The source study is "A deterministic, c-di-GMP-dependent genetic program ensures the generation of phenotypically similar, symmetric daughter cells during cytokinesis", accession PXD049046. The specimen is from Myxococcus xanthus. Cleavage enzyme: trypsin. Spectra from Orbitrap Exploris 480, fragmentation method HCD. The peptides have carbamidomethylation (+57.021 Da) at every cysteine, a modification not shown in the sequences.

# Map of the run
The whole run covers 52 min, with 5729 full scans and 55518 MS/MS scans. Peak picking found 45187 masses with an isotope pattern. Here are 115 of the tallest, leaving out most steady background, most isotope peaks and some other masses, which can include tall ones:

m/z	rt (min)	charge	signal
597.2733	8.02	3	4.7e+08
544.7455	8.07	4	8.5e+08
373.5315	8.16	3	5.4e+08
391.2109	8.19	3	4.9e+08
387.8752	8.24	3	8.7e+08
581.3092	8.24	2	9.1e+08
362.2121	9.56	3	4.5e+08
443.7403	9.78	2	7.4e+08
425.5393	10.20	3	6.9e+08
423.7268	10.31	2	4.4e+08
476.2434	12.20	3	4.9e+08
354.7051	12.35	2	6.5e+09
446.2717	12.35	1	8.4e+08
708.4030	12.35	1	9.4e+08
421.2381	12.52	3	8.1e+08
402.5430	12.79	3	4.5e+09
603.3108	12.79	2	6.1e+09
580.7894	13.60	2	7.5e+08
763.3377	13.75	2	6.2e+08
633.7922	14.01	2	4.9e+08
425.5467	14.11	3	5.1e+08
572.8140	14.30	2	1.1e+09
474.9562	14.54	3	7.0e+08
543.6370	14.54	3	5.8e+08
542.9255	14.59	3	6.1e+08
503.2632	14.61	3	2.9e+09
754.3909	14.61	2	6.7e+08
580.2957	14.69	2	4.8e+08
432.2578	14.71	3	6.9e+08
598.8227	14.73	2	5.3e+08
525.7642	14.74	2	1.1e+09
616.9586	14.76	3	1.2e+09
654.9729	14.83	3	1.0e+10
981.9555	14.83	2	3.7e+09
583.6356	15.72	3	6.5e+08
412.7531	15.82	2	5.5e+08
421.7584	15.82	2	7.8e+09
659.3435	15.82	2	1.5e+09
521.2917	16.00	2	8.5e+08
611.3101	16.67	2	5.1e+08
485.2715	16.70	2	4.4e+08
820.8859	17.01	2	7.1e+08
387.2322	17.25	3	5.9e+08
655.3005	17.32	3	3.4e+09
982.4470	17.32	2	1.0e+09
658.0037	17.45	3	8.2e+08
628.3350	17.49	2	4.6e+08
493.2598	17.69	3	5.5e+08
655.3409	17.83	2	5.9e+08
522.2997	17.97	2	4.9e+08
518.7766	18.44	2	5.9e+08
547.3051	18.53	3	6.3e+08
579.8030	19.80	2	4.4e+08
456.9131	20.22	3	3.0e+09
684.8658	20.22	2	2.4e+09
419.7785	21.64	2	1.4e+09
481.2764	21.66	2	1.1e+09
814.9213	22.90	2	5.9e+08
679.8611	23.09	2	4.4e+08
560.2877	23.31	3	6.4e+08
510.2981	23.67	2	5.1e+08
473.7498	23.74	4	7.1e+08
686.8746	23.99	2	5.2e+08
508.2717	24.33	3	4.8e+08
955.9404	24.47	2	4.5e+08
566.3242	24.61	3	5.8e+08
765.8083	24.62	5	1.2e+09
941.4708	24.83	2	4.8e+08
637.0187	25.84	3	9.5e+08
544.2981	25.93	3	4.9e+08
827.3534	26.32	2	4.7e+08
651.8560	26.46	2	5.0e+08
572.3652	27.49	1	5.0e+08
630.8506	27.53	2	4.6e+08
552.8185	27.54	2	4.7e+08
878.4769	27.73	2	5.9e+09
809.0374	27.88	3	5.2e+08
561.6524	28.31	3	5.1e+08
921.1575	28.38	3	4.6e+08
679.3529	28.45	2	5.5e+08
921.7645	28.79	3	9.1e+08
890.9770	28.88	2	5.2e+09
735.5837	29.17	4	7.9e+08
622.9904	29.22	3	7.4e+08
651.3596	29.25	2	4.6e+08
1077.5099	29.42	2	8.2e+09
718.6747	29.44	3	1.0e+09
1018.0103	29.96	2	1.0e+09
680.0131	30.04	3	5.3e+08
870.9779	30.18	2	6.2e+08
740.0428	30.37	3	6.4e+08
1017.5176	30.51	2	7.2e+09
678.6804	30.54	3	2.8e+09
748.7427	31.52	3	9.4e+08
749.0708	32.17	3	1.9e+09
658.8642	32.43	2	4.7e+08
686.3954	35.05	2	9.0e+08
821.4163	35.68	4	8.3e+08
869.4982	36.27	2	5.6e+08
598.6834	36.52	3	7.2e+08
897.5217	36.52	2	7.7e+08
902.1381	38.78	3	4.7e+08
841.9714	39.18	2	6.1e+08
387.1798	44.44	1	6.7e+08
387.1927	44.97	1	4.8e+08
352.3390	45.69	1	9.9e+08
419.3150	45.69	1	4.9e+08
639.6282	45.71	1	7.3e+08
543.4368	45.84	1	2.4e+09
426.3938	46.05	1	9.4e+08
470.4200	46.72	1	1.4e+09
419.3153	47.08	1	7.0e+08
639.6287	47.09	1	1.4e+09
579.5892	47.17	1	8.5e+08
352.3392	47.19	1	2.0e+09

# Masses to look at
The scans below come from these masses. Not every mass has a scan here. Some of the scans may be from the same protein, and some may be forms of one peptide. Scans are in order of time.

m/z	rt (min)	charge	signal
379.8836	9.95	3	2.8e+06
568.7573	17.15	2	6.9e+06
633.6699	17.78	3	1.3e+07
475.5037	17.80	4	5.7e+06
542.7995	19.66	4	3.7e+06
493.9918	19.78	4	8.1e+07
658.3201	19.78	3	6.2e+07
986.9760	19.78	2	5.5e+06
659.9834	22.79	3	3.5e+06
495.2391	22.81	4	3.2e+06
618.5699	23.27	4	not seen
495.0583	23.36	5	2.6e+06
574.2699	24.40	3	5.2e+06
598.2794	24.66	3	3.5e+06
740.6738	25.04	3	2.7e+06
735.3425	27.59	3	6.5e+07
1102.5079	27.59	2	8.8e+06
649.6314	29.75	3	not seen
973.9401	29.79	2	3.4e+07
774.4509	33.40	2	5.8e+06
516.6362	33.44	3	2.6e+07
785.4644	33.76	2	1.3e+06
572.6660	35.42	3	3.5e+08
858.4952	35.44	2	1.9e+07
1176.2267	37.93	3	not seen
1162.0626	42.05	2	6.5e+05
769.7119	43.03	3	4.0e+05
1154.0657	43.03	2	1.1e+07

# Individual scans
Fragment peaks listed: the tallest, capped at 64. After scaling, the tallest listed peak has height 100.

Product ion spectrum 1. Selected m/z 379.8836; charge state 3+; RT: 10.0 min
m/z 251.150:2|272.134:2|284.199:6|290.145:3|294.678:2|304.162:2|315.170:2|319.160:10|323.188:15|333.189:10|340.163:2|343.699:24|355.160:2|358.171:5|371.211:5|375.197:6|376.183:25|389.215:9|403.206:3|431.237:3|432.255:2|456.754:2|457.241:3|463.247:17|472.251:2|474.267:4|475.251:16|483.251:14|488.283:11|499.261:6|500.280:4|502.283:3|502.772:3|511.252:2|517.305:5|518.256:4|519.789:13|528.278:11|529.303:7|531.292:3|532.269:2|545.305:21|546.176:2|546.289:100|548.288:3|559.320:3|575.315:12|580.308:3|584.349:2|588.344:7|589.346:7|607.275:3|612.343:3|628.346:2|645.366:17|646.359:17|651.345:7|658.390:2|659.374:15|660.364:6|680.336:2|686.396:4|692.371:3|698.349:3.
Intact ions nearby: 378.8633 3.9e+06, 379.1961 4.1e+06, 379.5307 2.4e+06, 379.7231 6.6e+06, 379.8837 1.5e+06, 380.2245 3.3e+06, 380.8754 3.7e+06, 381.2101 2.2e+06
Annotation: 284.199 = b3, 358.171 = y3-NH3, 375.197 = y3, 463.247 = y8 2+, 472.251 = y4, 519.789 = y9 2+, 680.336 = y6-H2O, 698.349 = y6
Candidate: VLARPEPEAR - 90%
From: HEAT repeat domain-containing protein (MXAN_7309, Q1CW01)
Probable second peptide in the scan: KPAADPAVVDR (3+), giving 290.145 = y2, 389.215 = y3, 488.283 = y4, 559.320 = y5, 580.308 = b6, 651.345 = b7

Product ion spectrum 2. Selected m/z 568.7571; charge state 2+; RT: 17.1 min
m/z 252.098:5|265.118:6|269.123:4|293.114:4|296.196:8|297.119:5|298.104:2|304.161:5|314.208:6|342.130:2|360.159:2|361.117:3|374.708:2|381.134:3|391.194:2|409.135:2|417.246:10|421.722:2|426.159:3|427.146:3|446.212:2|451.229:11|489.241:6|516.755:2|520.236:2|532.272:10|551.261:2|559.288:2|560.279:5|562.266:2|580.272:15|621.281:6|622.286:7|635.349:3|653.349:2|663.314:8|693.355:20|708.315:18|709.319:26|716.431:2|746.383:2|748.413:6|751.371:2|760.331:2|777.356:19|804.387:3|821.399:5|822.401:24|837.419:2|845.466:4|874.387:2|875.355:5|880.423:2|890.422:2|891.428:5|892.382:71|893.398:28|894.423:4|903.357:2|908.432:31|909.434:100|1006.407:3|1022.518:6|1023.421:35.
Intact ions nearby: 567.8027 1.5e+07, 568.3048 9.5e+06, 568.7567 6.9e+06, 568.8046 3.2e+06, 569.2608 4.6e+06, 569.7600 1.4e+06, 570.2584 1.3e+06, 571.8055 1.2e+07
Annotation: 304.161 = y2, 360.159 = b3, 361.117 = int(MDN), 417.246 = y3, 532.272 = y4, 663.314 = y5, 760.331 = y6-NH3, 777.356 = y6, 875.355 = y7-NH3, 892.382 = y7, 1023.421 = y8
Candidate: IMDNMDLER - 99%
From: Elongation factor G 1 (fusA1, Q1D9P5)

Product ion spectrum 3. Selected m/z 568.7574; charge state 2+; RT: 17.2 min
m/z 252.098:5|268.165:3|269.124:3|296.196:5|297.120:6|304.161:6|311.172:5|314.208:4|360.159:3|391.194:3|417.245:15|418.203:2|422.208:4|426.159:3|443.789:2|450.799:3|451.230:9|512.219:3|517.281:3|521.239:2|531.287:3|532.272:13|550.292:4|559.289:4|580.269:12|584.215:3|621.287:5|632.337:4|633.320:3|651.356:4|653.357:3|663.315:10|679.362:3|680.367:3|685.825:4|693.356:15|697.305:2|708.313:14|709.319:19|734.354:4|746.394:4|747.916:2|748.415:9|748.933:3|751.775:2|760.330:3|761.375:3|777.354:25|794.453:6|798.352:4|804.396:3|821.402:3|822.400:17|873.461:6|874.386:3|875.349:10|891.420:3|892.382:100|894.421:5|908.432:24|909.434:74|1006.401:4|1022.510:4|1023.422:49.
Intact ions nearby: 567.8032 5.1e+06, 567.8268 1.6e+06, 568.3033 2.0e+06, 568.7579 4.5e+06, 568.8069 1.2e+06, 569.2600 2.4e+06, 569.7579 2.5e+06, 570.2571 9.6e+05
The same precursor as scan 2 and at about the same time. Shared peaks include that scan's b3, y2, y3, y4, y5, y6, y7 and y8.
Annotation: 304.161 = y2, 360.159 = b3, 417.245 = y3, 512.219 = y8 2+, 532.272 = y4, 663.315 = y5, 760.330 = y6-NH3, 777.354 = y6, 875.349 = y7-NH3, 892.382 = y7, 1006.401 = y8-NH3, 1023.422 = y8
Candidate: IMDNMDLER - 99%
From: Elongation factor G 1 (fusA1, Q1D9P5)

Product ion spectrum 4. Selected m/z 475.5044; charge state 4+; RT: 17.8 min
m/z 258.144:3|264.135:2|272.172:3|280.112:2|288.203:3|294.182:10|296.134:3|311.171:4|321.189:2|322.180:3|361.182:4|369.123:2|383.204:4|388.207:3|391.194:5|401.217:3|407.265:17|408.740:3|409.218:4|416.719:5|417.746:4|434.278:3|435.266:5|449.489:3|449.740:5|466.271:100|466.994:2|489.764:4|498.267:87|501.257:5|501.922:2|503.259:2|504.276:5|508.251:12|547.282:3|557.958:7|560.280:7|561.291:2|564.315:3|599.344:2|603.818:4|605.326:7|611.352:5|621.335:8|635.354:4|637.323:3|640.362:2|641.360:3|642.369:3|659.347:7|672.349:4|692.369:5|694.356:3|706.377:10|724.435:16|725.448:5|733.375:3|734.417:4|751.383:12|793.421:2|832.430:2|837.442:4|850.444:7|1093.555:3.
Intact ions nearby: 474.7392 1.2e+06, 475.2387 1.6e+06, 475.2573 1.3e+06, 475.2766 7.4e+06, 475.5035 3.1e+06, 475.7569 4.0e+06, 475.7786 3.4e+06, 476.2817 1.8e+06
Annotation: 391.194 = y3, 409.218 = y7-NH3 2+, 489.764 = y9 2+, 501.257 = y14 3+, 504.276 = y4, 547.282 = y10 2+, 557.958 = y16 3+, 603.818 = y11 2+, 605.326 = y5, 672.349 = y12 2+, 706.377 = y6, 751.383 = y14 2+, 1093.555 = y10
Candidate: NIGISAHIDSGKTTLSER - 99%
From: Elongation factor G 1 (fusA1, Q1D9P5)

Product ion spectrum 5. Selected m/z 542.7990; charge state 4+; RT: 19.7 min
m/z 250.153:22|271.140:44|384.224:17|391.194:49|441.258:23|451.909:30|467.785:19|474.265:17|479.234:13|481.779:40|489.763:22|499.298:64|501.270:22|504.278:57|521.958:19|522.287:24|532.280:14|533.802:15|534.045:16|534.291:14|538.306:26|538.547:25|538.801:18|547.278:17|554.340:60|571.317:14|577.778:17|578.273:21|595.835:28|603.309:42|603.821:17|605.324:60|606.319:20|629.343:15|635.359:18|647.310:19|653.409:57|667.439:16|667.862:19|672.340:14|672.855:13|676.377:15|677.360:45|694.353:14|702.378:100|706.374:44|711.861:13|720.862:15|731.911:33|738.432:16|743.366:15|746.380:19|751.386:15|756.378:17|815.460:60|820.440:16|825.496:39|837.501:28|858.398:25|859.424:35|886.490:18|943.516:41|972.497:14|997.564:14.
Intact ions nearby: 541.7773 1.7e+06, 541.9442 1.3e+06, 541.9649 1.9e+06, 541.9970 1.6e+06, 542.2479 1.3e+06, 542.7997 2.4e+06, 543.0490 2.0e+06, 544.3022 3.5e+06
Relative to scan 4, the neutral mass is about 269.18 Da heavier. Recurring here: scan 4's y3, y4, y5, y6, y9 2+, y10 2+, y11 2+ and y14 2+.
Annotation: 391.194 = y3, 441.258 = int(RNIG), 481.779 = b9 2+, 489.763 = y9 2+, 504.278 = y4, 521.958 = b15 3+, 538.547 = p-NH3 4+, 538.801 = p-NH3 4+ iso1, 547.278 = y10 2+, 554.340 = b5, 595.835 = b11 2+, 603.821 = y11 2+, 605.324 = y5, 667.862 = b13 2+, 706.374 = y6, 731.911 = b14 2+, 751.386 = y14 2+, 825.496 = b8
Candidate: IRNIGISAHIDSGKTTLSER - 99%
From: Elongation factor G 1 (fusA1, Q1D9P5)
Probable second peptide in the scan: AAGAIVEEIGR (2+), giving 271.140 = b4, 384.224 = b5, 474.265 = y4, 603.309 = y5, 702.378 = y6, 815.460 = y7, 943.516 = y9

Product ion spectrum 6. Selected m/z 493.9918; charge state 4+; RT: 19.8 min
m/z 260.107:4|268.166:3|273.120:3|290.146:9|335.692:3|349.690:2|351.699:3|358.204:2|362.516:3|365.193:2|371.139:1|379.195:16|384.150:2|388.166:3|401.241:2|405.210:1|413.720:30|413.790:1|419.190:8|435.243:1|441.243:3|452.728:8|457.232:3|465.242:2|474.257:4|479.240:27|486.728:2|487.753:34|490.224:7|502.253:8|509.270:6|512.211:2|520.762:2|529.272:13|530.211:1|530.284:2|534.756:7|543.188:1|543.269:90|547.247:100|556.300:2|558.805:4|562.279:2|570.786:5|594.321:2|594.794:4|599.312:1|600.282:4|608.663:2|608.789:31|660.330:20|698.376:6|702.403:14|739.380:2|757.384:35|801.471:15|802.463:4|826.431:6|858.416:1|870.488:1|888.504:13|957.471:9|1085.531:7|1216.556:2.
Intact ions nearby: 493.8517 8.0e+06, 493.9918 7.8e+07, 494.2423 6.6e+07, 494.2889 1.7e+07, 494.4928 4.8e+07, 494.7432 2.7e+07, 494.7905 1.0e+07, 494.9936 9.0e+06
Annotation: 260.107 = int(QM), 268.166 = int(PIG), 273.120 = y2-NH3, 290.146 = y2, 349.690 = b6 2+, 362.516 = b9 3+, 365.193 = b3, 379.195 = y7 2+, 388.166 = int(QMQ), 405.210 = b7-NH3 2+, 413.720 = b7 2+, 419.190 = y3, 474.257 = a4, 479.240 = b8 2+, 490.224 = y4, 502.253 = b4, 534.756 = b9-NH3 2+, 543.269 = b9 2+, 547.247 = y5, 600.282 = b16 3+, 608.789 = b10 2+, 660.330 = y6, 698.376 = b6, 739.380 = y7-H2O, 757.384 = y7, 826.431 = b7, 957.471 = b8, 1085.531 = b9
Candidate: LNHHPVQMQMPIGAEDR - 99%
From: Elongation factor G 1 (fusA1, Q1D9P5)

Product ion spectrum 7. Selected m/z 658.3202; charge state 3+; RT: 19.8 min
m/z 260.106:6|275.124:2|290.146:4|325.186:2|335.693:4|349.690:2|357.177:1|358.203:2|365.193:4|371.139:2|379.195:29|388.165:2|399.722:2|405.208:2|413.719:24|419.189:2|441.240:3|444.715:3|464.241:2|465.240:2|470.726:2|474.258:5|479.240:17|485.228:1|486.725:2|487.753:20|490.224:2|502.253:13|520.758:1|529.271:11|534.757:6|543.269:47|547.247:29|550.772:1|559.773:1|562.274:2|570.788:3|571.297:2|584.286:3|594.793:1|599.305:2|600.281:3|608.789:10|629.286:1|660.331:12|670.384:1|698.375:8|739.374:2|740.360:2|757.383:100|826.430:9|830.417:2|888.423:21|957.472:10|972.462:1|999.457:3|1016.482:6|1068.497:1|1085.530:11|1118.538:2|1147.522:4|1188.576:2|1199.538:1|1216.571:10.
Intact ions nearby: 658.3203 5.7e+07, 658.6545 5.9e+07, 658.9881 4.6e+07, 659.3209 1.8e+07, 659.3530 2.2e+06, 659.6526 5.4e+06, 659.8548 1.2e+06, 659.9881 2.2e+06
The same neutral mass as scan 6, in a different charge state and at about the same time. The peaks in common include that scan's b10 2+, y2, y3, y4, y5, y6, y7 and y7 2+.
Annotation: 260.106 = int(QM), 275.124 = int(HH), 290.146 = y2, 325.186 = int(PVQ), 349.690 = b6 2+, 365.193 = b3, 379.195 = y7 2+, 388.165 = int(QMQ), 405.208 = b7-NH3 2+, 413.719 = b7 2+, 419.189 = y3, 444.715 = y8 2+, 470.726 = b8-NH3 2+, 474.258 = a4, 479.240 = b8 2+, 485.228 = b4-NH3, 490.224 = y4, 502.253 = b4, 534.757 = b9-NH3 2+, 543.269 = b9 2+, 547.247 = y5, 584.286 = int(PVQMQ), 599.305 = b5, 600.281 = b10-NH3 2+, 608.789 = b10 2+, 629.286 = y11-H2O 2+, 660.331 = y6, 698.375 = b6, 739.374 = y7-H2O, 740.360 = y7-NH3, 757.383 = y7, 826.430 = b7, 888.423 = y8, 957.472 = b8, 999.457 = y9-NH3, 1016.482 = y9, 1068.497 = b9-NH3, 1085.530 = b9, 1147.522 = y10, 1188.576 = a10, 1199.538 = b10-NH3, 1216.571 = b10
Candidate: LNHHPVQMQMPIGAEDR - 99%
From: Elongation factor G 1 (fusA1, Q1D9P5)

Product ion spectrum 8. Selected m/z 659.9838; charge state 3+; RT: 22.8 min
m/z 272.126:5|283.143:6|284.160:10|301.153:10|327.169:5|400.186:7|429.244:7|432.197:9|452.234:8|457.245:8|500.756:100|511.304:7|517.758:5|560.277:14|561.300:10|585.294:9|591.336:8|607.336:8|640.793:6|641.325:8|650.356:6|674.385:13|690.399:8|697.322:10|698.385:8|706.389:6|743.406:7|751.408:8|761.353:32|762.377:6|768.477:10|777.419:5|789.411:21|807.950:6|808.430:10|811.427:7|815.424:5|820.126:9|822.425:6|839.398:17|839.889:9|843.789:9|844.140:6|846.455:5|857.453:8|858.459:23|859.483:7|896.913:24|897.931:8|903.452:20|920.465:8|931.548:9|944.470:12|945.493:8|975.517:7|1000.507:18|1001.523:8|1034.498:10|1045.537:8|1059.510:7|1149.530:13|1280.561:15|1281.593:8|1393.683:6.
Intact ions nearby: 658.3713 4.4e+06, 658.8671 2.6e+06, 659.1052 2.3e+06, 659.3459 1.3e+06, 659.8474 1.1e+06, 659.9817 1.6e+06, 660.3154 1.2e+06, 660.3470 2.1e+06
Annotation: 272.126 = int(DGV), 283.143 = b3-H2O, 301.153 = b3, 429.244 = a5, 457.245 = b5, 517.758 = y8 2+, 561.300 = y4, 585.294 = b7, 640.793 = y10 2+, 674.385 = y5, 697.322 = y11 2+, 698.385 = b8, 761.353 = y13 2+, 789.411 = y6, 811.427 = b9-H2O, 839.398 = y15 2+, 896.913 = y16 2+, 920.465 = y7, 1034.498 = y8, 1149.530 = y9, 1280.561 = y10
Candidate: GKDGVGAIMDNMDLEREK - 99%
From: Elongation factor G 1 (fusA1, Q1D9P5)

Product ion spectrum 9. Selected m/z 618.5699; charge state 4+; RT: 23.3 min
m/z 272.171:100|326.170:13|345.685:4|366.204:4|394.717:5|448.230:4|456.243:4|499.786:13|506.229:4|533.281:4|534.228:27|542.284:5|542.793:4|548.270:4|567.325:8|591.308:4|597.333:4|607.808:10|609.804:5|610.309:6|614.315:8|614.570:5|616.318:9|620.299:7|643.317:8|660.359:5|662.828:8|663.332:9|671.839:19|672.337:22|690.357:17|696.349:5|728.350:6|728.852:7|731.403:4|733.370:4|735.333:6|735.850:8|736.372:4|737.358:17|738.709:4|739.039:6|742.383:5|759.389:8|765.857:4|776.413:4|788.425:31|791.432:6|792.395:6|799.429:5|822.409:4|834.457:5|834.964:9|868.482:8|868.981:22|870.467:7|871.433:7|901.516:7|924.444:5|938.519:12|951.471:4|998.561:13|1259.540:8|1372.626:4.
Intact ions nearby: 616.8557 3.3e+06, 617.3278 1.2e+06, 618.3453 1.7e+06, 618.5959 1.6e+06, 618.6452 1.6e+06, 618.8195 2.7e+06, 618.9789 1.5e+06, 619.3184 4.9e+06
Annotation: 366.204 = y6 2+, 394.717 = y7 2+, 448.230 = b11 3+, 499.786 = y9 2+, 533.281 = b9-H2O 2+, 542.284 = b9 2+, 607.808 = b10 2+, 614.315 = p-NH3 4+, 614.570 = p-NH3 4+ iso1, 660.359 = y5, 662.828 = b11-H2O 2+, 663.332 = b11-NH3 2+, 671.839 = b11 2+, 672.337 = b11 2+ iso1, 728.350 = b12-H2O 2+, 728.852 = b12-NH3 2+, 731.403 = y6, 737.358 = b12 2+, 738.709 = y19 3+, 739.039 = y19 3+ iso1, 759.389 = b6, 788.425 = y7, 901.516 = y8, 998.561 = y9
Candidate: EKLNHHPVQMQMPIGAEDRLK - 99%
From: Elongation factor G 1 (fusA1, Q1D9P5)

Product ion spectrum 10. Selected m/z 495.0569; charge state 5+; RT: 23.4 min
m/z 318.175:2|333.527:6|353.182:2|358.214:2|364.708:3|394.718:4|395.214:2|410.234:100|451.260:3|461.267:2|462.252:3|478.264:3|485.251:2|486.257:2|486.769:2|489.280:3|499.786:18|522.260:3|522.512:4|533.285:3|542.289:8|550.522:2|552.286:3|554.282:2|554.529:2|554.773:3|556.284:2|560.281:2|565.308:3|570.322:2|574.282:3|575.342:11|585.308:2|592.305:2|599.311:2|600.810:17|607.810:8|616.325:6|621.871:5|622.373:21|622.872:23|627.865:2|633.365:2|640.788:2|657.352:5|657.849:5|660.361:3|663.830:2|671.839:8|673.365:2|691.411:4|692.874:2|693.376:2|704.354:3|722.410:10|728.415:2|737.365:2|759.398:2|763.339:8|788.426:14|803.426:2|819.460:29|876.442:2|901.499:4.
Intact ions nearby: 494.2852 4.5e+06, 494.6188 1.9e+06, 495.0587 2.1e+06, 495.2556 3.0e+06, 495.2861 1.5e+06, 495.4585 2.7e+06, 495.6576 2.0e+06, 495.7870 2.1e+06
Same neutral mass as scan 9, at another charge and at about the same time. The peaks in common include that scan's b10 2+, b11 2+, b12 2+, y5, y7, y7 2+, y8 and y9 2+.
Annotation: 333.527 = y9 3+, 394.718 = y7 2+, 451.260 = y8 2+, 478.264 = b8 2+, 499.786 = y9 2+, 533.285 = b9-H2O 2+, 542.289 = b9 2+, 565.308 = y10 2+, 607.810 = b10 2+, 660.361 = y5, 671.839 = b11 2+, 737.365 = b12 2+, 759.398 = b6, 788.426 = y7, 901.499 = y8
Candidate: EKLNHHPVQMQMPIGAEDRLK - 90%
From: Elongation factor G 1 (fusA1, Q1D9P5)

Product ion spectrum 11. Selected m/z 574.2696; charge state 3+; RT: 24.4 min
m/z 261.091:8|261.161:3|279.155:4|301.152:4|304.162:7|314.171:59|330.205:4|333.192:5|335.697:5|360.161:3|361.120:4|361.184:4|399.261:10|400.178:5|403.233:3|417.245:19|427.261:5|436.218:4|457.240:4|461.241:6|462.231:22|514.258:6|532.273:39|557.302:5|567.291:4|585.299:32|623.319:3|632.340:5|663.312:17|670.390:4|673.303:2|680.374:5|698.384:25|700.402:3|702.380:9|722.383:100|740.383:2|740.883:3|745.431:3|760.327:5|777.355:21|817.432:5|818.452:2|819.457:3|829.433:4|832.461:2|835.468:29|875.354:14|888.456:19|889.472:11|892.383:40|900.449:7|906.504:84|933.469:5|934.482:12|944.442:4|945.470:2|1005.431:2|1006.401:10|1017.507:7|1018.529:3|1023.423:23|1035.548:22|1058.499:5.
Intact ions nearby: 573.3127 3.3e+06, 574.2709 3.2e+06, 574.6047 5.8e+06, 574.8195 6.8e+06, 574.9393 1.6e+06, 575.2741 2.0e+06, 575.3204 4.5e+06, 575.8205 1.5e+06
Relative to scan 8, the neutral mass is about 257.14 Da lighter. Recurring here: that scan's b3, b5, b7 and b8. Shifted by that mass: that scan's y4 to 304.162 (y2 here), y5 to 417.245 (y3 here), y6 to 532.273 (y4 here), y7 to 663.312 (y5 here), y8 to 777.355 (y6 here).
Annotation: 301.152 = b3, 304.162 = y2, 360.161 = int(IMD), 361.120 = int(MDN), 417.245 = y3, 457.240 = b5, 514.258 = b6, 532.273 = y4, 557.302 = a7, 567.291 = b7-H2O, 585.299 = b7, 663.312 = y5, 670.390 = a8, 680.374 = b8-H2O, 698.384 = b8, 760.327 = y6-NH3, 777.355 = y6, 875.354 = y7-NH3, 892.383 = y7, 944.442 = b10, 1006.401 = y8-NH3, 1023.423 = y8, 1058.499 = b11
Candidate: GKDGVGAIMDNMDLER - 99%
From: Elongation factor G 1 (fusA1, Q1D9P5)
Probable second peptide in the scan: IEAIFITEGR (2+), giving 314.171 = b3, 361.184 = y3, 462.231 = y4, 722.383 = y6, 835.468 = y7, 906.504 = y8, 1035.548 = y9

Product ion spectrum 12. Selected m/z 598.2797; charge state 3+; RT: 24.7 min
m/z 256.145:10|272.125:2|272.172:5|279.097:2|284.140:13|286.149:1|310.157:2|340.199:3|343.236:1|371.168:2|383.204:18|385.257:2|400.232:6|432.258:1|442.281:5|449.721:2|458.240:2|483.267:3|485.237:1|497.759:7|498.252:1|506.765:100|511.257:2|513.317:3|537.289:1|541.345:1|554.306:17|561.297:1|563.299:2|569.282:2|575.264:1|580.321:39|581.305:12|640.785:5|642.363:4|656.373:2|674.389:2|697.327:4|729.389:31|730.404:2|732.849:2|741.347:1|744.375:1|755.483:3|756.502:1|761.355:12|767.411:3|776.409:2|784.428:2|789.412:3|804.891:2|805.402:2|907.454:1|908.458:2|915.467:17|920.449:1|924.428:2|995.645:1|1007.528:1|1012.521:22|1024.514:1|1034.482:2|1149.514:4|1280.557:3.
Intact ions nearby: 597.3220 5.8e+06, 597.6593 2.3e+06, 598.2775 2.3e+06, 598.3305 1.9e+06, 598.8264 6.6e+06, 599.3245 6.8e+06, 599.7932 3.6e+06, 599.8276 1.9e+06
Compared with scan 8, this peptide measures about 185.11 Da lighter. The peaks in common include that scan's y6, y7, y8, y9, y10, y10 2+, y11 2+ and y13 2+. Shifted by that mass: scan 8's b5 to 272.125 (b3 here).
Annotation: 272.125 = b3, 432.258 = y3, 561.297 = y4, 575.264 = y9 2+, 640.785 = y10 2+, 656.373 = y5-H2O, 674.389 = y5, 697.327 = y11 2+, 732.849 = y12 2+, 761.355 = y13 2+, 789.412 = y6, 920.449 = y7, 1034.482 = y8, 1149.514 = y9, 1280.557 = y10
Candidate: DGVGAIMDNMDLEREK - 90%
From: Elongation factor G 1 (fusA1, Q1D9P5)

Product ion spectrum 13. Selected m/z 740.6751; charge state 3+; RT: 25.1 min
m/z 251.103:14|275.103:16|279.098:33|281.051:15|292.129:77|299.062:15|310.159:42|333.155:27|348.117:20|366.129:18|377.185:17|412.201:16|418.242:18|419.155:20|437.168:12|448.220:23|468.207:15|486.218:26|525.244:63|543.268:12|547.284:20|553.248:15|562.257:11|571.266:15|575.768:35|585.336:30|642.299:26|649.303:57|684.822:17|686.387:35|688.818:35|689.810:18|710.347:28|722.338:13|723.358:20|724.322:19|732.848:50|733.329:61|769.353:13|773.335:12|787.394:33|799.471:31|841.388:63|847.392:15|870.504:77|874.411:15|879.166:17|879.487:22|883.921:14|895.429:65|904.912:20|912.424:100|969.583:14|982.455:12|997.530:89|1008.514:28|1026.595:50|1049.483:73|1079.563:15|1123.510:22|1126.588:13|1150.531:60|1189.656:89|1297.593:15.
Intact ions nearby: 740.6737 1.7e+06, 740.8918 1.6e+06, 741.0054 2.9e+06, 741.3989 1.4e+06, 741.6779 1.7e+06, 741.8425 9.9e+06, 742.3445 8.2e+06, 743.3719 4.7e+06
Annotation: 333.155 = b5-H2O 2+, 412.201 = b2, 722.338 = b6-H2O, 769.353 = y13 2+, 847.392 = y15 2+, 904.912 = y16 2+
Candidate: GK(+226.08)DGVGAIM(+15.99)DNMDLEREK - 25%; alternatively GK(+226.08)DGVGAIMDNM(+15.99)DLEREK - 15%
From: Elongation factor G 1 (fusA1, Q1D9P5), if the peptide is right

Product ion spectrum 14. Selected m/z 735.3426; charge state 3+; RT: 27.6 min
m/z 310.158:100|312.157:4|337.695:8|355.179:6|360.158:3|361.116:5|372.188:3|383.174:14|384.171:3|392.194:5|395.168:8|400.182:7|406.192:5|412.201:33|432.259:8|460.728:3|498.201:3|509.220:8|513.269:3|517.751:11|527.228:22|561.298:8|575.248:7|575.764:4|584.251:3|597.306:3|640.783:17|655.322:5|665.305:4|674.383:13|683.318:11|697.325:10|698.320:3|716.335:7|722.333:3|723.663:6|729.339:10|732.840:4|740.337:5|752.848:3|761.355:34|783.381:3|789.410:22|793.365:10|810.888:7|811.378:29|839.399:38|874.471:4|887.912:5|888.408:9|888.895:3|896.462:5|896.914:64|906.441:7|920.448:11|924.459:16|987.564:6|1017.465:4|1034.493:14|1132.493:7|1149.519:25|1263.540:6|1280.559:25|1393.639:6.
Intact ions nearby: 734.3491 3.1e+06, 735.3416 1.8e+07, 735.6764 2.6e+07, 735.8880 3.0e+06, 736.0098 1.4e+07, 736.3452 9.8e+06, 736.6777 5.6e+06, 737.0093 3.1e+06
Against scan 8, the neutral mass is about 226.08 Da heavier. Shared peaks include scan 8's y8 2+, y9, y10, y10 2+, y11 2+, y13 2+, y15 2+ and y16 2+. Moved by the same mass: scan 8's b3 to 527.228, b5 to 683.318, b7 to 811.378, b8 to 924.459.
Annotation: 337.695 = y5 2+, 360.158 = int(IMD), 361.116 = int(MDN), 406.192 = b7 2+, 412.201 = b2, 432.259 = y3, 460.728 = y7 2+, 509.220 = b3-H2O, 517.751 = y8 2+, 527.228 = b3, 561.298 = y4, 584.251 = b4, 640.783 = y10 2+, 655.322 = a5, 665.305 = b5-H2O, 674.383 = y5, 683.318 = b5, 697.325 = y11 2+, 716.335 = y17 3+, 722.333 = b6-H2O, 729.339 = p-H2O 3+, 732.840 = y12 2+, 740.337 = b6, 752.848 = y13-NH3 2+, 761.355 = y13 2+, 783.381 = a7, 789.410 = y6, 793.365 = b7-H2O, 810.888 = y14 2+, 811.378 = b7, 839.399 = y15 2+, 887.912 = y16-H2O 2+, 888.408 = y16-NH3 2+, 896.462 = a8, 896.914 = y16 2+, 906.441 = b8-H2O, 920.448 = y7, 924.459 = b8, 1017.465 = y8-NH3, 1034.493 = y8, 1132.493 = y9-NH3, 1149.519 = y9, 1263.540 = y10-NH3, 1280.559 = y10, 1393.639 = y11
Candidate: GK(+226.08)DGVGAIMDNMDLEREK - 85%
From: Elongation factor G 1 (fusA1, Q1D9P5)

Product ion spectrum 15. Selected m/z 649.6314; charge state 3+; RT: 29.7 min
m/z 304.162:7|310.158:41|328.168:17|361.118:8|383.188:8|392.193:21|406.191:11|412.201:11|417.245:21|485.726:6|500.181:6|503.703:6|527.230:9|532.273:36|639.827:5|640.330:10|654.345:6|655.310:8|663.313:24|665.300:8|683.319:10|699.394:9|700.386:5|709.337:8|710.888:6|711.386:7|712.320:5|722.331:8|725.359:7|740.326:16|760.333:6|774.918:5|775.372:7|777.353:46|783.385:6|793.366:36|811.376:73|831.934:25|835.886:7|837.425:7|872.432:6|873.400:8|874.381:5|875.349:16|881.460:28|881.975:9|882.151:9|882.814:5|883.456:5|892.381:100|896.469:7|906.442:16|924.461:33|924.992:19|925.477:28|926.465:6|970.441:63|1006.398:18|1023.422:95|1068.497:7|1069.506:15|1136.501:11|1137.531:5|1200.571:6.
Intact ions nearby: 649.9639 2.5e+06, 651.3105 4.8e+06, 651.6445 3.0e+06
Compared with scan 11, this peptide measures about 226.09 Da heavier. Recurring here: that scan's y2, y3, y4, y5, y6, y7 and y8. Shifted by that mass: scan 11's b3 to 527.230, b5 to 683.319, b7 to 811.376, b8 to 924.461.
Annotation: 304.162 = y2, 361.118 = int(MDN), 406.191 = b7 2+, 412.201 = b2, 417.245 = y3, 503.703 = y8-NH3 2+, 527.230 = b3, 532.273 = y4, 663.313 = y5, 665.300 = b5-H2O, 683.319 = b5, 722.331 = b6-H2O, 760.333 = y6-NH3, 777.353 = y6, 783.385 = a7, 793.366 = b7-H2O, 811.376 = b7, 875.349 = y7-NH3, 892.381 = y7, 896.469 = a8, 906.442 = b8-H2O, 924.461 = b8, 1006.398 = y8-NH3, 1023.422 = y8, 1136.501 = y9
Candidate: GK(+226.08)DGVGAIMDNMDLER - 90%
From: Elongation factor G 1 (fusA1, Q1D9P5)

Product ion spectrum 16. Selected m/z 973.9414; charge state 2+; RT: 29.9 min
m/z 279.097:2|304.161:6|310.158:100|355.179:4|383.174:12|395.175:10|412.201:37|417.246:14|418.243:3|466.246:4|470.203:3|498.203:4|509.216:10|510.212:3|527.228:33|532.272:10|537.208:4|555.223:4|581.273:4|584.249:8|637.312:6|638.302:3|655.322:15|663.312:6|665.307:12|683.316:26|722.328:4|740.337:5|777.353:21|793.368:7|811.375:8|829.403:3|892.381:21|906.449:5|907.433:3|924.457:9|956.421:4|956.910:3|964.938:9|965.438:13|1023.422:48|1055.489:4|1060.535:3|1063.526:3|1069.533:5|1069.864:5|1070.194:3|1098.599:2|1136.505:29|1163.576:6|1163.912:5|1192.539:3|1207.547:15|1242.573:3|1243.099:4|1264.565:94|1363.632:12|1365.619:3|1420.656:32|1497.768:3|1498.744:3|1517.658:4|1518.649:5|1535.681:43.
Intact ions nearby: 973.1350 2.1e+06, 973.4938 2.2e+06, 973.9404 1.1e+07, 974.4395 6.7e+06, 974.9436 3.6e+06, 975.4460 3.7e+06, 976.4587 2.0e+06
Same neutral mass as scan 15, in a different charge state and at about the same time. Shared peaks include that scan's y2, y3, y4, y5, y6, y7, y8 and y9.
Annotation: 304.161 = y2, 395.175 = b2-NH3, 412.201 = b2, 417.246 = y3, 470.203 = int(K(+226.08)D), 509.216 = b3-H2O, 527.228 = b3, 532.272 = y4, 584.249 = b4, 655.322 = a5, 663.312 = y5, 665.307 = b5-H2O, 683.316 = b5, 722.328 = b6-H2O, 740.337 = b6, 777.353 = y6, 793.368 = b7-H2O, 811.375 = b7, 892.381 = y7, 906.449 = b8-H2O, 907.433 = b8-NH3, 924.457 = b8, 964.938 = p-H2O 2+, 965.438 = p-H2O 2+ iso1, 1023.422 = y8, 1136.505 = y9, 1207.547 = y10, 1264.565 = y11, 1363.632 = y12, 1420.656 = y13, 1517.658 = y14-H2O, 1518.649 = y14-NH3, 1535.681 = y14
Candidate: GK(+226.08)DGVGAIMDNMDLER - 90%
From: Elongation factor G 1 (fusA1, Q1D9P5)

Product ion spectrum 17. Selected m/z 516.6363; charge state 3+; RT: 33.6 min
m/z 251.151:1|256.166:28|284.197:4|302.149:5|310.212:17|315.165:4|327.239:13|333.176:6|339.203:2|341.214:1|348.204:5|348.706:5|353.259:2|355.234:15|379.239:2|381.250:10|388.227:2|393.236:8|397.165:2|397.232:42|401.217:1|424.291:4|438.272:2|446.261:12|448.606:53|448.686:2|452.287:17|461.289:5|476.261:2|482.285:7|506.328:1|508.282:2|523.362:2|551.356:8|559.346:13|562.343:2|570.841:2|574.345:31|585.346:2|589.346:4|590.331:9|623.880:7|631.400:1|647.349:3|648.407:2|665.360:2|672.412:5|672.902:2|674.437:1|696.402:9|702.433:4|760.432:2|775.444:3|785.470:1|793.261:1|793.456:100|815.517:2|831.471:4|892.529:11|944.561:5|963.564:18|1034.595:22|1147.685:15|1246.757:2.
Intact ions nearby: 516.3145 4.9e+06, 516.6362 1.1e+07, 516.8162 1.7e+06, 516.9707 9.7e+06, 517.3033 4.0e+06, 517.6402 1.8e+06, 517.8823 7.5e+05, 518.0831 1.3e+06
Annotation: 251.151 = int(HI), 256.166 = int(LAA), 284.197 = int(VLA), 302.149 = b3, 310.212 = int(PVL), 315.165 = y3-H2O, 333.176 = y3, 339.203 = int(AAVP), 348.204 = int(PHI), 348.706 = y6 2+, 355.234 = int(VLAA), 381.250 = int(PVLA), 388.227 = y7-H2O 2+, 397.232 = y7 2+, 401.217 = b4, 446.261 = y4, 448.606 = y13 3+, 452.287 = int(PVLAA), 461.289 = int(PHII), 482.285 = y9 2+, 551.356 = int(PVLAAV), 559.346 = y5, 574.345 = y11 2+, 585.346 = b6, 590.331 = int(PHIIE), 623.880 = y12 2+, 647.349 = int(PHIIEG), 672.412 = y13 2+, 696.402 = y6, 775.444 = y7-H2O, 793.456 = y7, 892.529 = y8, 963.564 = y9, 1034.595 = y10, 1147.685 = y11, 1246.757 = y12
Candidate: GFPVLAAVPHIIEGK - 99%
From: NADH-quinone oxidoreductase subunit D (nuoD, Q1D8S7)

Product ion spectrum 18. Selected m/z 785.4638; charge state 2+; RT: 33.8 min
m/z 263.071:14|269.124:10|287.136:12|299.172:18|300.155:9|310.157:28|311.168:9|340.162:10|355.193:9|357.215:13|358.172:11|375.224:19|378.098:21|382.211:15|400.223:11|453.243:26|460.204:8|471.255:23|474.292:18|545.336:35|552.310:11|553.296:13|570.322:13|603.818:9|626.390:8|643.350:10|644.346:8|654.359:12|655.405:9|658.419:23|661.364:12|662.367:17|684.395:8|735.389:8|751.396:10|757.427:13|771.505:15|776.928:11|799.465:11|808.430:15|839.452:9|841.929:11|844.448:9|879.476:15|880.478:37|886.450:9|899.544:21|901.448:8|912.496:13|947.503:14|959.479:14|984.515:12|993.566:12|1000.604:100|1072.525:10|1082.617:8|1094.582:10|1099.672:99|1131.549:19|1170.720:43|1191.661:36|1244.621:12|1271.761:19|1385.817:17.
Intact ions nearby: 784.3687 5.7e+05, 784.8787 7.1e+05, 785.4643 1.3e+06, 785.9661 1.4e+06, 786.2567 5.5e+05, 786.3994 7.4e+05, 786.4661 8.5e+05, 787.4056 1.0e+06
Annotation: 269.124 = int(NTA-H2O), 287.136 = int(NTA), 299.172 = b3, 300.155 = int(AVE), 357.215 = y3-H2O, 375.224 = y3, 382.211 = b4-H2O, 400.223 = b4, 453.243 = b5-H2O, 471.255 = b5, 474.292 = y4, 545.336 = y5, 552.310 = b6-H2O, 553.296 = b6-NH3, 570.322 = b6, 658.419 = y6, 684.395 = y13-H2O 2+, 771.505 = y7, 899.544 = y8, 1000.604 = y9, 1099.672 = y10, 1170.720 = y11, 1271.761 = y12, 1385.817 = y13
Candidate: ALNTAVTQLLAVEVK - 99%
From: HEAT repeat domain-containing protein (MXAN_7309, Q1CW01)

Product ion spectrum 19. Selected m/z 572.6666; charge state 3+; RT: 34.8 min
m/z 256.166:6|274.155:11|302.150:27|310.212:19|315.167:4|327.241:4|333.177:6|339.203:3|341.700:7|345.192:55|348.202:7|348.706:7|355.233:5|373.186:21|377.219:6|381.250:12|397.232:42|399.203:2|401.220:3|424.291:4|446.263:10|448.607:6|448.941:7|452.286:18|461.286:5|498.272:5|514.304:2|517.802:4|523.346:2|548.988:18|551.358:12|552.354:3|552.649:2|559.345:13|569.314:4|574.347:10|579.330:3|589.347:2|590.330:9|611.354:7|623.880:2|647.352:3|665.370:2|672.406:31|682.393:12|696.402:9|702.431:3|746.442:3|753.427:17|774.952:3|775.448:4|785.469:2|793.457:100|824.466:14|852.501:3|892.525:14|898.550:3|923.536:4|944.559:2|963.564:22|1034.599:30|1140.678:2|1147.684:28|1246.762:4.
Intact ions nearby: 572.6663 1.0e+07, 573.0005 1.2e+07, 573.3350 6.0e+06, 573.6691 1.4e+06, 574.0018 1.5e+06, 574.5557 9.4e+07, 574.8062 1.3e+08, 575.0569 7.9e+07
Compared with scan 17, the neutral mass is about 168.09 Da heavier. Recurring here: scan 17's y8, y9, y10, y11, y11 2+, y12, y12 2+ and y13 2+. Shifted by that mass: scan 17's b4 to 569.314 (b6 here), b6 to 753.427 (b8 here).
Annotation: 256.166 = int(LAA), 302.150 = int(PGF), 310.212 = int(PVL), 315.167 = y3-H2O, 333.177 = y3, 339.203 = int(AAVP), 345.192 = a4, 348.202 = int(PHI), 348.706 = y6 2+, 355.233 = int(VLAA), 373.186 = b4, 381.250 = int(PVLA), 397.232 = y7 2+, 399.203 = int(PGFP), 401.220 = int(GFPV), 446.263 = y4, 452.286 = int(PVLAA), 461.286 = int(PHII), 498.272 = int(PGFPV), 517.802 = y10 2+, 548.988 = y16 3+, 551.358 = int(PVLAAV), 559.345 = y5, 569.314 = b6, 574.347 = y11 2+, 579.330 = b12 2+, 590.330 = int(PHIIE), 611.354 = int(PGFPVL), 623.880 = y12 2+, 647.352 = int(PHIIEG), 672.406 = y13 2+, 682.393 = b7, 696.402 = y6, 753.427 = b8, 775.448 = y7-H2O, 793.457 = y7, 824.466 = b9, 892.525 = y8, 923.536 = b10, 963.564 = y9, 1034.599 = y10, 1147.684 = y11, 1246.762 = y12
Candidate: APGFPVLAAVPHIIEGK - 98%
From: NADH-quinone oxidoreductase subunit D (nuoD, Q1D8S7)

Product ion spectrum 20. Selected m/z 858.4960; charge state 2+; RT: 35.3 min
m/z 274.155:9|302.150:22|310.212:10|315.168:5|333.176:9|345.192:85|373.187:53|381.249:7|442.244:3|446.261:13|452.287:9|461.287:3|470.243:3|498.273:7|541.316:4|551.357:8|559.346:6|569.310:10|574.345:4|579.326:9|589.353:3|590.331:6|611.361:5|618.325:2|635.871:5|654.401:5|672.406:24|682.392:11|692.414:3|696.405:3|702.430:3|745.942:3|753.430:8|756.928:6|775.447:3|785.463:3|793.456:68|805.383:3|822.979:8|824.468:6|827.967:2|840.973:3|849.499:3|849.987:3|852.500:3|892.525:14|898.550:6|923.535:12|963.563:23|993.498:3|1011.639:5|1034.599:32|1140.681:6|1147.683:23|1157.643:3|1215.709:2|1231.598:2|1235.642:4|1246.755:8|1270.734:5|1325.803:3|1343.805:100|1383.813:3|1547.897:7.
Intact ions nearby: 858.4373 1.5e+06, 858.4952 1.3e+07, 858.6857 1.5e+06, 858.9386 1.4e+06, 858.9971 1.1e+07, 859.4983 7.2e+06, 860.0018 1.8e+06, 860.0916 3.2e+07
The same neutral mass as scan 19, in a different charge state and at about the same time. The peaks in common include that scan's y7, y8, y9, y10, y11, y11 2+, y12 and y13 2+.
Annotation: 302.150 = int(PGF), 310.212 = int(PVL), 315.168 = y3-H2O, 333.176 = y3, 345.192 = a4, 373.187 = b4, 381.249 = int(PVLA), 442.244 = a5, 446.261 = y4, 452.287 = int(PVLAA), 461.287 = int(PHII), 470.243 = b5, 498.273 = int(PGFPV), 541.316 = a6, 551.357 = int(PVLAAV), 559.346 = y5, 569.310 = b6, 574.345 = y11 2+, 579.326 = b12 2+, 590.331 = int(PHIIE), 635.871 = b13 2+, 654.401 = a7, 672.406 = y13 2+, 682.392 = b7, 692.414 = b14 2+, 696.405 = y6, 745.942 = y14 2+, 753.430 = b8, 756.928 = b15 2+, 775.447 = y7-H2O, 793.456 = y7, 822.979 = y16 2+, 824.468 = b9, 849.499 = p-H2O 2+, 849.987 = p-NH3 2+, 892.525 = y8, 923.535 = b10, 963.563 = y9, 1034.599 = y10, 1147.683 = y11, 1157.643 = b12, 1246.755 = y12, 1270.734 = b13, 1325.803 = y13-H2O, 1343.805 = y13, 1383.813 = b14, 1547.897 = y15
Candidate: APGFPVLAAVPHIIEGK - 99%
From: NADH-quinone oxidoreductase subunit D (nuoD, Q1D8S7)

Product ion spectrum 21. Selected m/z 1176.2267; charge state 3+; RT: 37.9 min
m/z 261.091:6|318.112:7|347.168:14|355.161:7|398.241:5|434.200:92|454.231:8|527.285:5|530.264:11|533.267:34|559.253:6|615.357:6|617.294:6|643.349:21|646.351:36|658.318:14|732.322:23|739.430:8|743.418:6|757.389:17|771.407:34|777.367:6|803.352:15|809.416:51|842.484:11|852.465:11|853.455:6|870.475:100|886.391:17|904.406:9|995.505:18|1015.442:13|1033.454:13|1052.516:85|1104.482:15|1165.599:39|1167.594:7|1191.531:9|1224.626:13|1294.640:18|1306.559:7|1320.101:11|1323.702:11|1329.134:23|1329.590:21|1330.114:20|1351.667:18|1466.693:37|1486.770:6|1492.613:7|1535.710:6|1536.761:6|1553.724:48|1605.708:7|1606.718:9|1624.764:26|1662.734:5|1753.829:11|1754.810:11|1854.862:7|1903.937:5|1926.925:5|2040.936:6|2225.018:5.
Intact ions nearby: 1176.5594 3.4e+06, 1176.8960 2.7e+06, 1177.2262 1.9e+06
Annotation: 261.091 = int(ME), 318.112 = int(MEG), 347.168 = y3, 355.161 = int(PAGE), 398.241 = int(GIQV), 434.200 = y4, 454.231 = int(PAGEV), 530.264 = b5, 533.267 = y5, 615.357 = a6, 617.294 = int(PAGEVY), 643.349 = b6, 646.351 = y6, 743.418 = a7, 771.407 = b7, 777.367 = y14 2+, 809.416 = y7, 842.484 = a8, 852.465 = b8-H2O, 853.455 = b8-NH3, 870.475 = b8, 995.505 = y8, 1052.516 = y9, 1165.599 = y10, 1224.626 = b12, 1294.640 = y11, 1320.101 = y25-H2O 2+, 1323.702 = b13, 1351.667 = y12, 1466.693 = y13, 1486.770 = b14, 1535.710 = y14-H2O, 1553.724 = y14, 1624.764 = y15, 1854.862 = y17, 2040.936 = y19
Candidate: LVMEGIQVPAGEVYDATEASN(+0.98)GELGWYLVSDGR - 99%
From: NADH-quinone oxidoreductase subunit D (nuoD, Q1D8S7)

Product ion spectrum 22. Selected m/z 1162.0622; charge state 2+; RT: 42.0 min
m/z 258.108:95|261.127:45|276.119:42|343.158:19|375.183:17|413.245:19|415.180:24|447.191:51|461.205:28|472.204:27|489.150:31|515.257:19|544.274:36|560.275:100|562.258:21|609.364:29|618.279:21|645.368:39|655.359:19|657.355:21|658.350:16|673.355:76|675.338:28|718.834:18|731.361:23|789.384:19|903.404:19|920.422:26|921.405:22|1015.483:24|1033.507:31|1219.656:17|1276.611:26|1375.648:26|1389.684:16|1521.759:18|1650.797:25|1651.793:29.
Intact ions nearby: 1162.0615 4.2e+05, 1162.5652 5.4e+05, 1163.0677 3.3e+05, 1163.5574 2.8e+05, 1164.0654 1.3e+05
Annotation: 258.108 = y2-H2O, 261.127 = b2, 276.119 = y2, 375.183 = y3, 415.180 = int(GEVE), 447.191 = b4, 461.205 = int(PTFD), 560.275 = b5, 609.364 = b6-CH4SO, 618.279 = y6, 645.368 = a6, 655.359 = b6-H2O, 673.355 = b6, 675.338 = int(PTFDTI), 731.361 = y7, 1650.797 = y15, 1651.793 = y15 iso1
Candidate: M(+15.99)LADLIPTFDTINMIGGEVEQ - 90%
From: NADH-quinone oxidoreductase subunit D (nuoD, Q1D8S7)

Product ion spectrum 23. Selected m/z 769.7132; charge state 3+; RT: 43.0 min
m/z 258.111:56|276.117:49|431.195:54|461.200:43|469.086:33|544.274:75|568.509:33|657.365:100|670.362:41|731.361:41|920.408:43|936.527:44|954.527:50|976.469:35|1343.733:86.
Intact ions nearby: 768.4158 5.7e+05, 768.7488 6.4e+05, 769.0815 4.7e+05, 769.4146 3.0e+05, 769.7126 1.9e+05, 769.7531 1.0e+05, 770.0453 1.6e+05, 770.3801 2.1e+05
Relative to scan 22, the neutral mass is about 15.99 Da lighter. Shared peaks include scan 22's y2 and y7. Shifted by that mass: that scan's b4 to 431.195, b5 to 544.274, b6 to 657.365.
Annotation: 258.111 = y2-H2O, 276.117 = y2, 431.195 = b4, 461.200 = int(PTFD), 544.274 = b5, 657.365 = b6, 731.361 = y7
Candidate: MLADLIPTFDTINMIGGEVEQ - 90%
From: NADH-quinone oxidoreductase subunit D (nuoD, Q1D8S7)

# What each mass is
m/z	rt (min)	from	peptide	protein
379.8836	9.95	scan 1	VLARPEPEAR	HEAT repeat domain-containing protein (Q1CW01)
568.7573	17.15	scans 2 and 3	IMDNMDLER	fusA1
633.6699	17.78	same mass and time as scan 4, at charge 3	NIGISAHIDSGKTTLSER	fusA1
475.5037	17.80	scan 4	NIGISAHIDSGKTTLSER	fusA1
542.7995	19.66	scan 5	IRNIGISAHIDSGKTTLSER	fusA1
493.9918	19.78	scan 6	LNHHPVQMQMPIGAEDR	fusA1
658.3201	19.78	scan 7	LNHHPVQMQMPIGAEDR	fusA1
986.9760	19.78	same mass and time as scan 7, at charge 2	LNHHPVQMQMPIGAEDR	fusA1
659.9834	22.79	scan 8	GKDGVGAIMDNMDLEREK	fusA1
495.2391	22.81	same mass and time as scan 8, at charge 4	GKDGVGAIMDNMDLEREK	fusA1
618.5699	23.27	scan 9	EKLNHHPVQMQMPIGAEDRLK	fusA1
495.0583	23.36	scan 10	EKLNHHPVQMQMPIGAEDRLK	fusA1
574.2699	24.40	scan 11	GKDGVGAIMDNMDLER	fusA1
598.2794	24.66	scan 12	DGVGAIMDNMDLEREK	fusA1
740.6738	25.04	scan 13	GK(+226.08)DGVGAIM(+15.99)DNMDLEREK (only a guess)	fusA1, if the peptide is right
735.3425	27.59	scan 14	GK(+226.08)DGVGAIMDNMDLEREK	fusA1
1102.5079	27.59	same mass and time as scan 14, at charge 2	GK(+226.08)DGVGAIMDNMDLEREK	fusA1
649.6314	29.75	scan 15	GK(+226.08)DGVGAIMDNMDLER	fusA1
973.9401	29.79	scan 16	GK(+226.08)DGVGAIMDNMDLER	fusA1
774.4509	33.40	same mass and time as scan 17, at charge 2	GFPVLAAVPHIIEGK	nuoD
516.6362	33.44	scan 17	GFPVLAAVPHIIEGK	nuoD
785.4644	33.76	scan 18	ALNTAVTQLLAVEVK	HEAT repeat domain-containing protein (Q1CW01)
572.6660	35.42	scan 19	APGFPVLAAVPHIIEGK	nuoD
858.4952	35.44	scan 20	APGFPVLAAVPHIIEGK	nuoD
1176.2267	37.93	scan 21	LVMEGIQVPAGEVYDATEASN(+0.98)GELGWYLVSDGR	nuoD
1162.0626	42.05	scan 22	M(+15.99)LADLIPTFDTINMIGGEVEQ	nuoD
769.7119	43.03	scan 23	MLADLIPTFDTINMIGGEVEQ	nuoD
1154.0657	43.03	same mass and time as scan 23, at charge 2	MLADLIPTFDTINMIGGEVEQ	nuoD

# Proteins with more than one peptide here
- Scans 1 and 18: 2 peptides of HEAT repeat domain-containing protein (MXAN_7309, Q1CW01). These scans cover residues 976-985 and 1052-1066 of its 1214 residues.
- Scans 2, 3, 4, 5, 6, 7, 8, 9, 10, 11, 12, 14, 15 and 16: 8 peptides of Elongation factor G 1 (fusA1, Q1D9P5). These scans cover residues 10-29, 45-62 and 156-176 of its 704 residues. Scan 13 may belong here too.
- Scans 17, 19, 20, 21, 22 and 23: 4 peptides of NADH-quinone oxidoreductase subunit D (nuoD, Q1D8S7). These scans cover residues 336-368 and 378-415 of its 415 residues.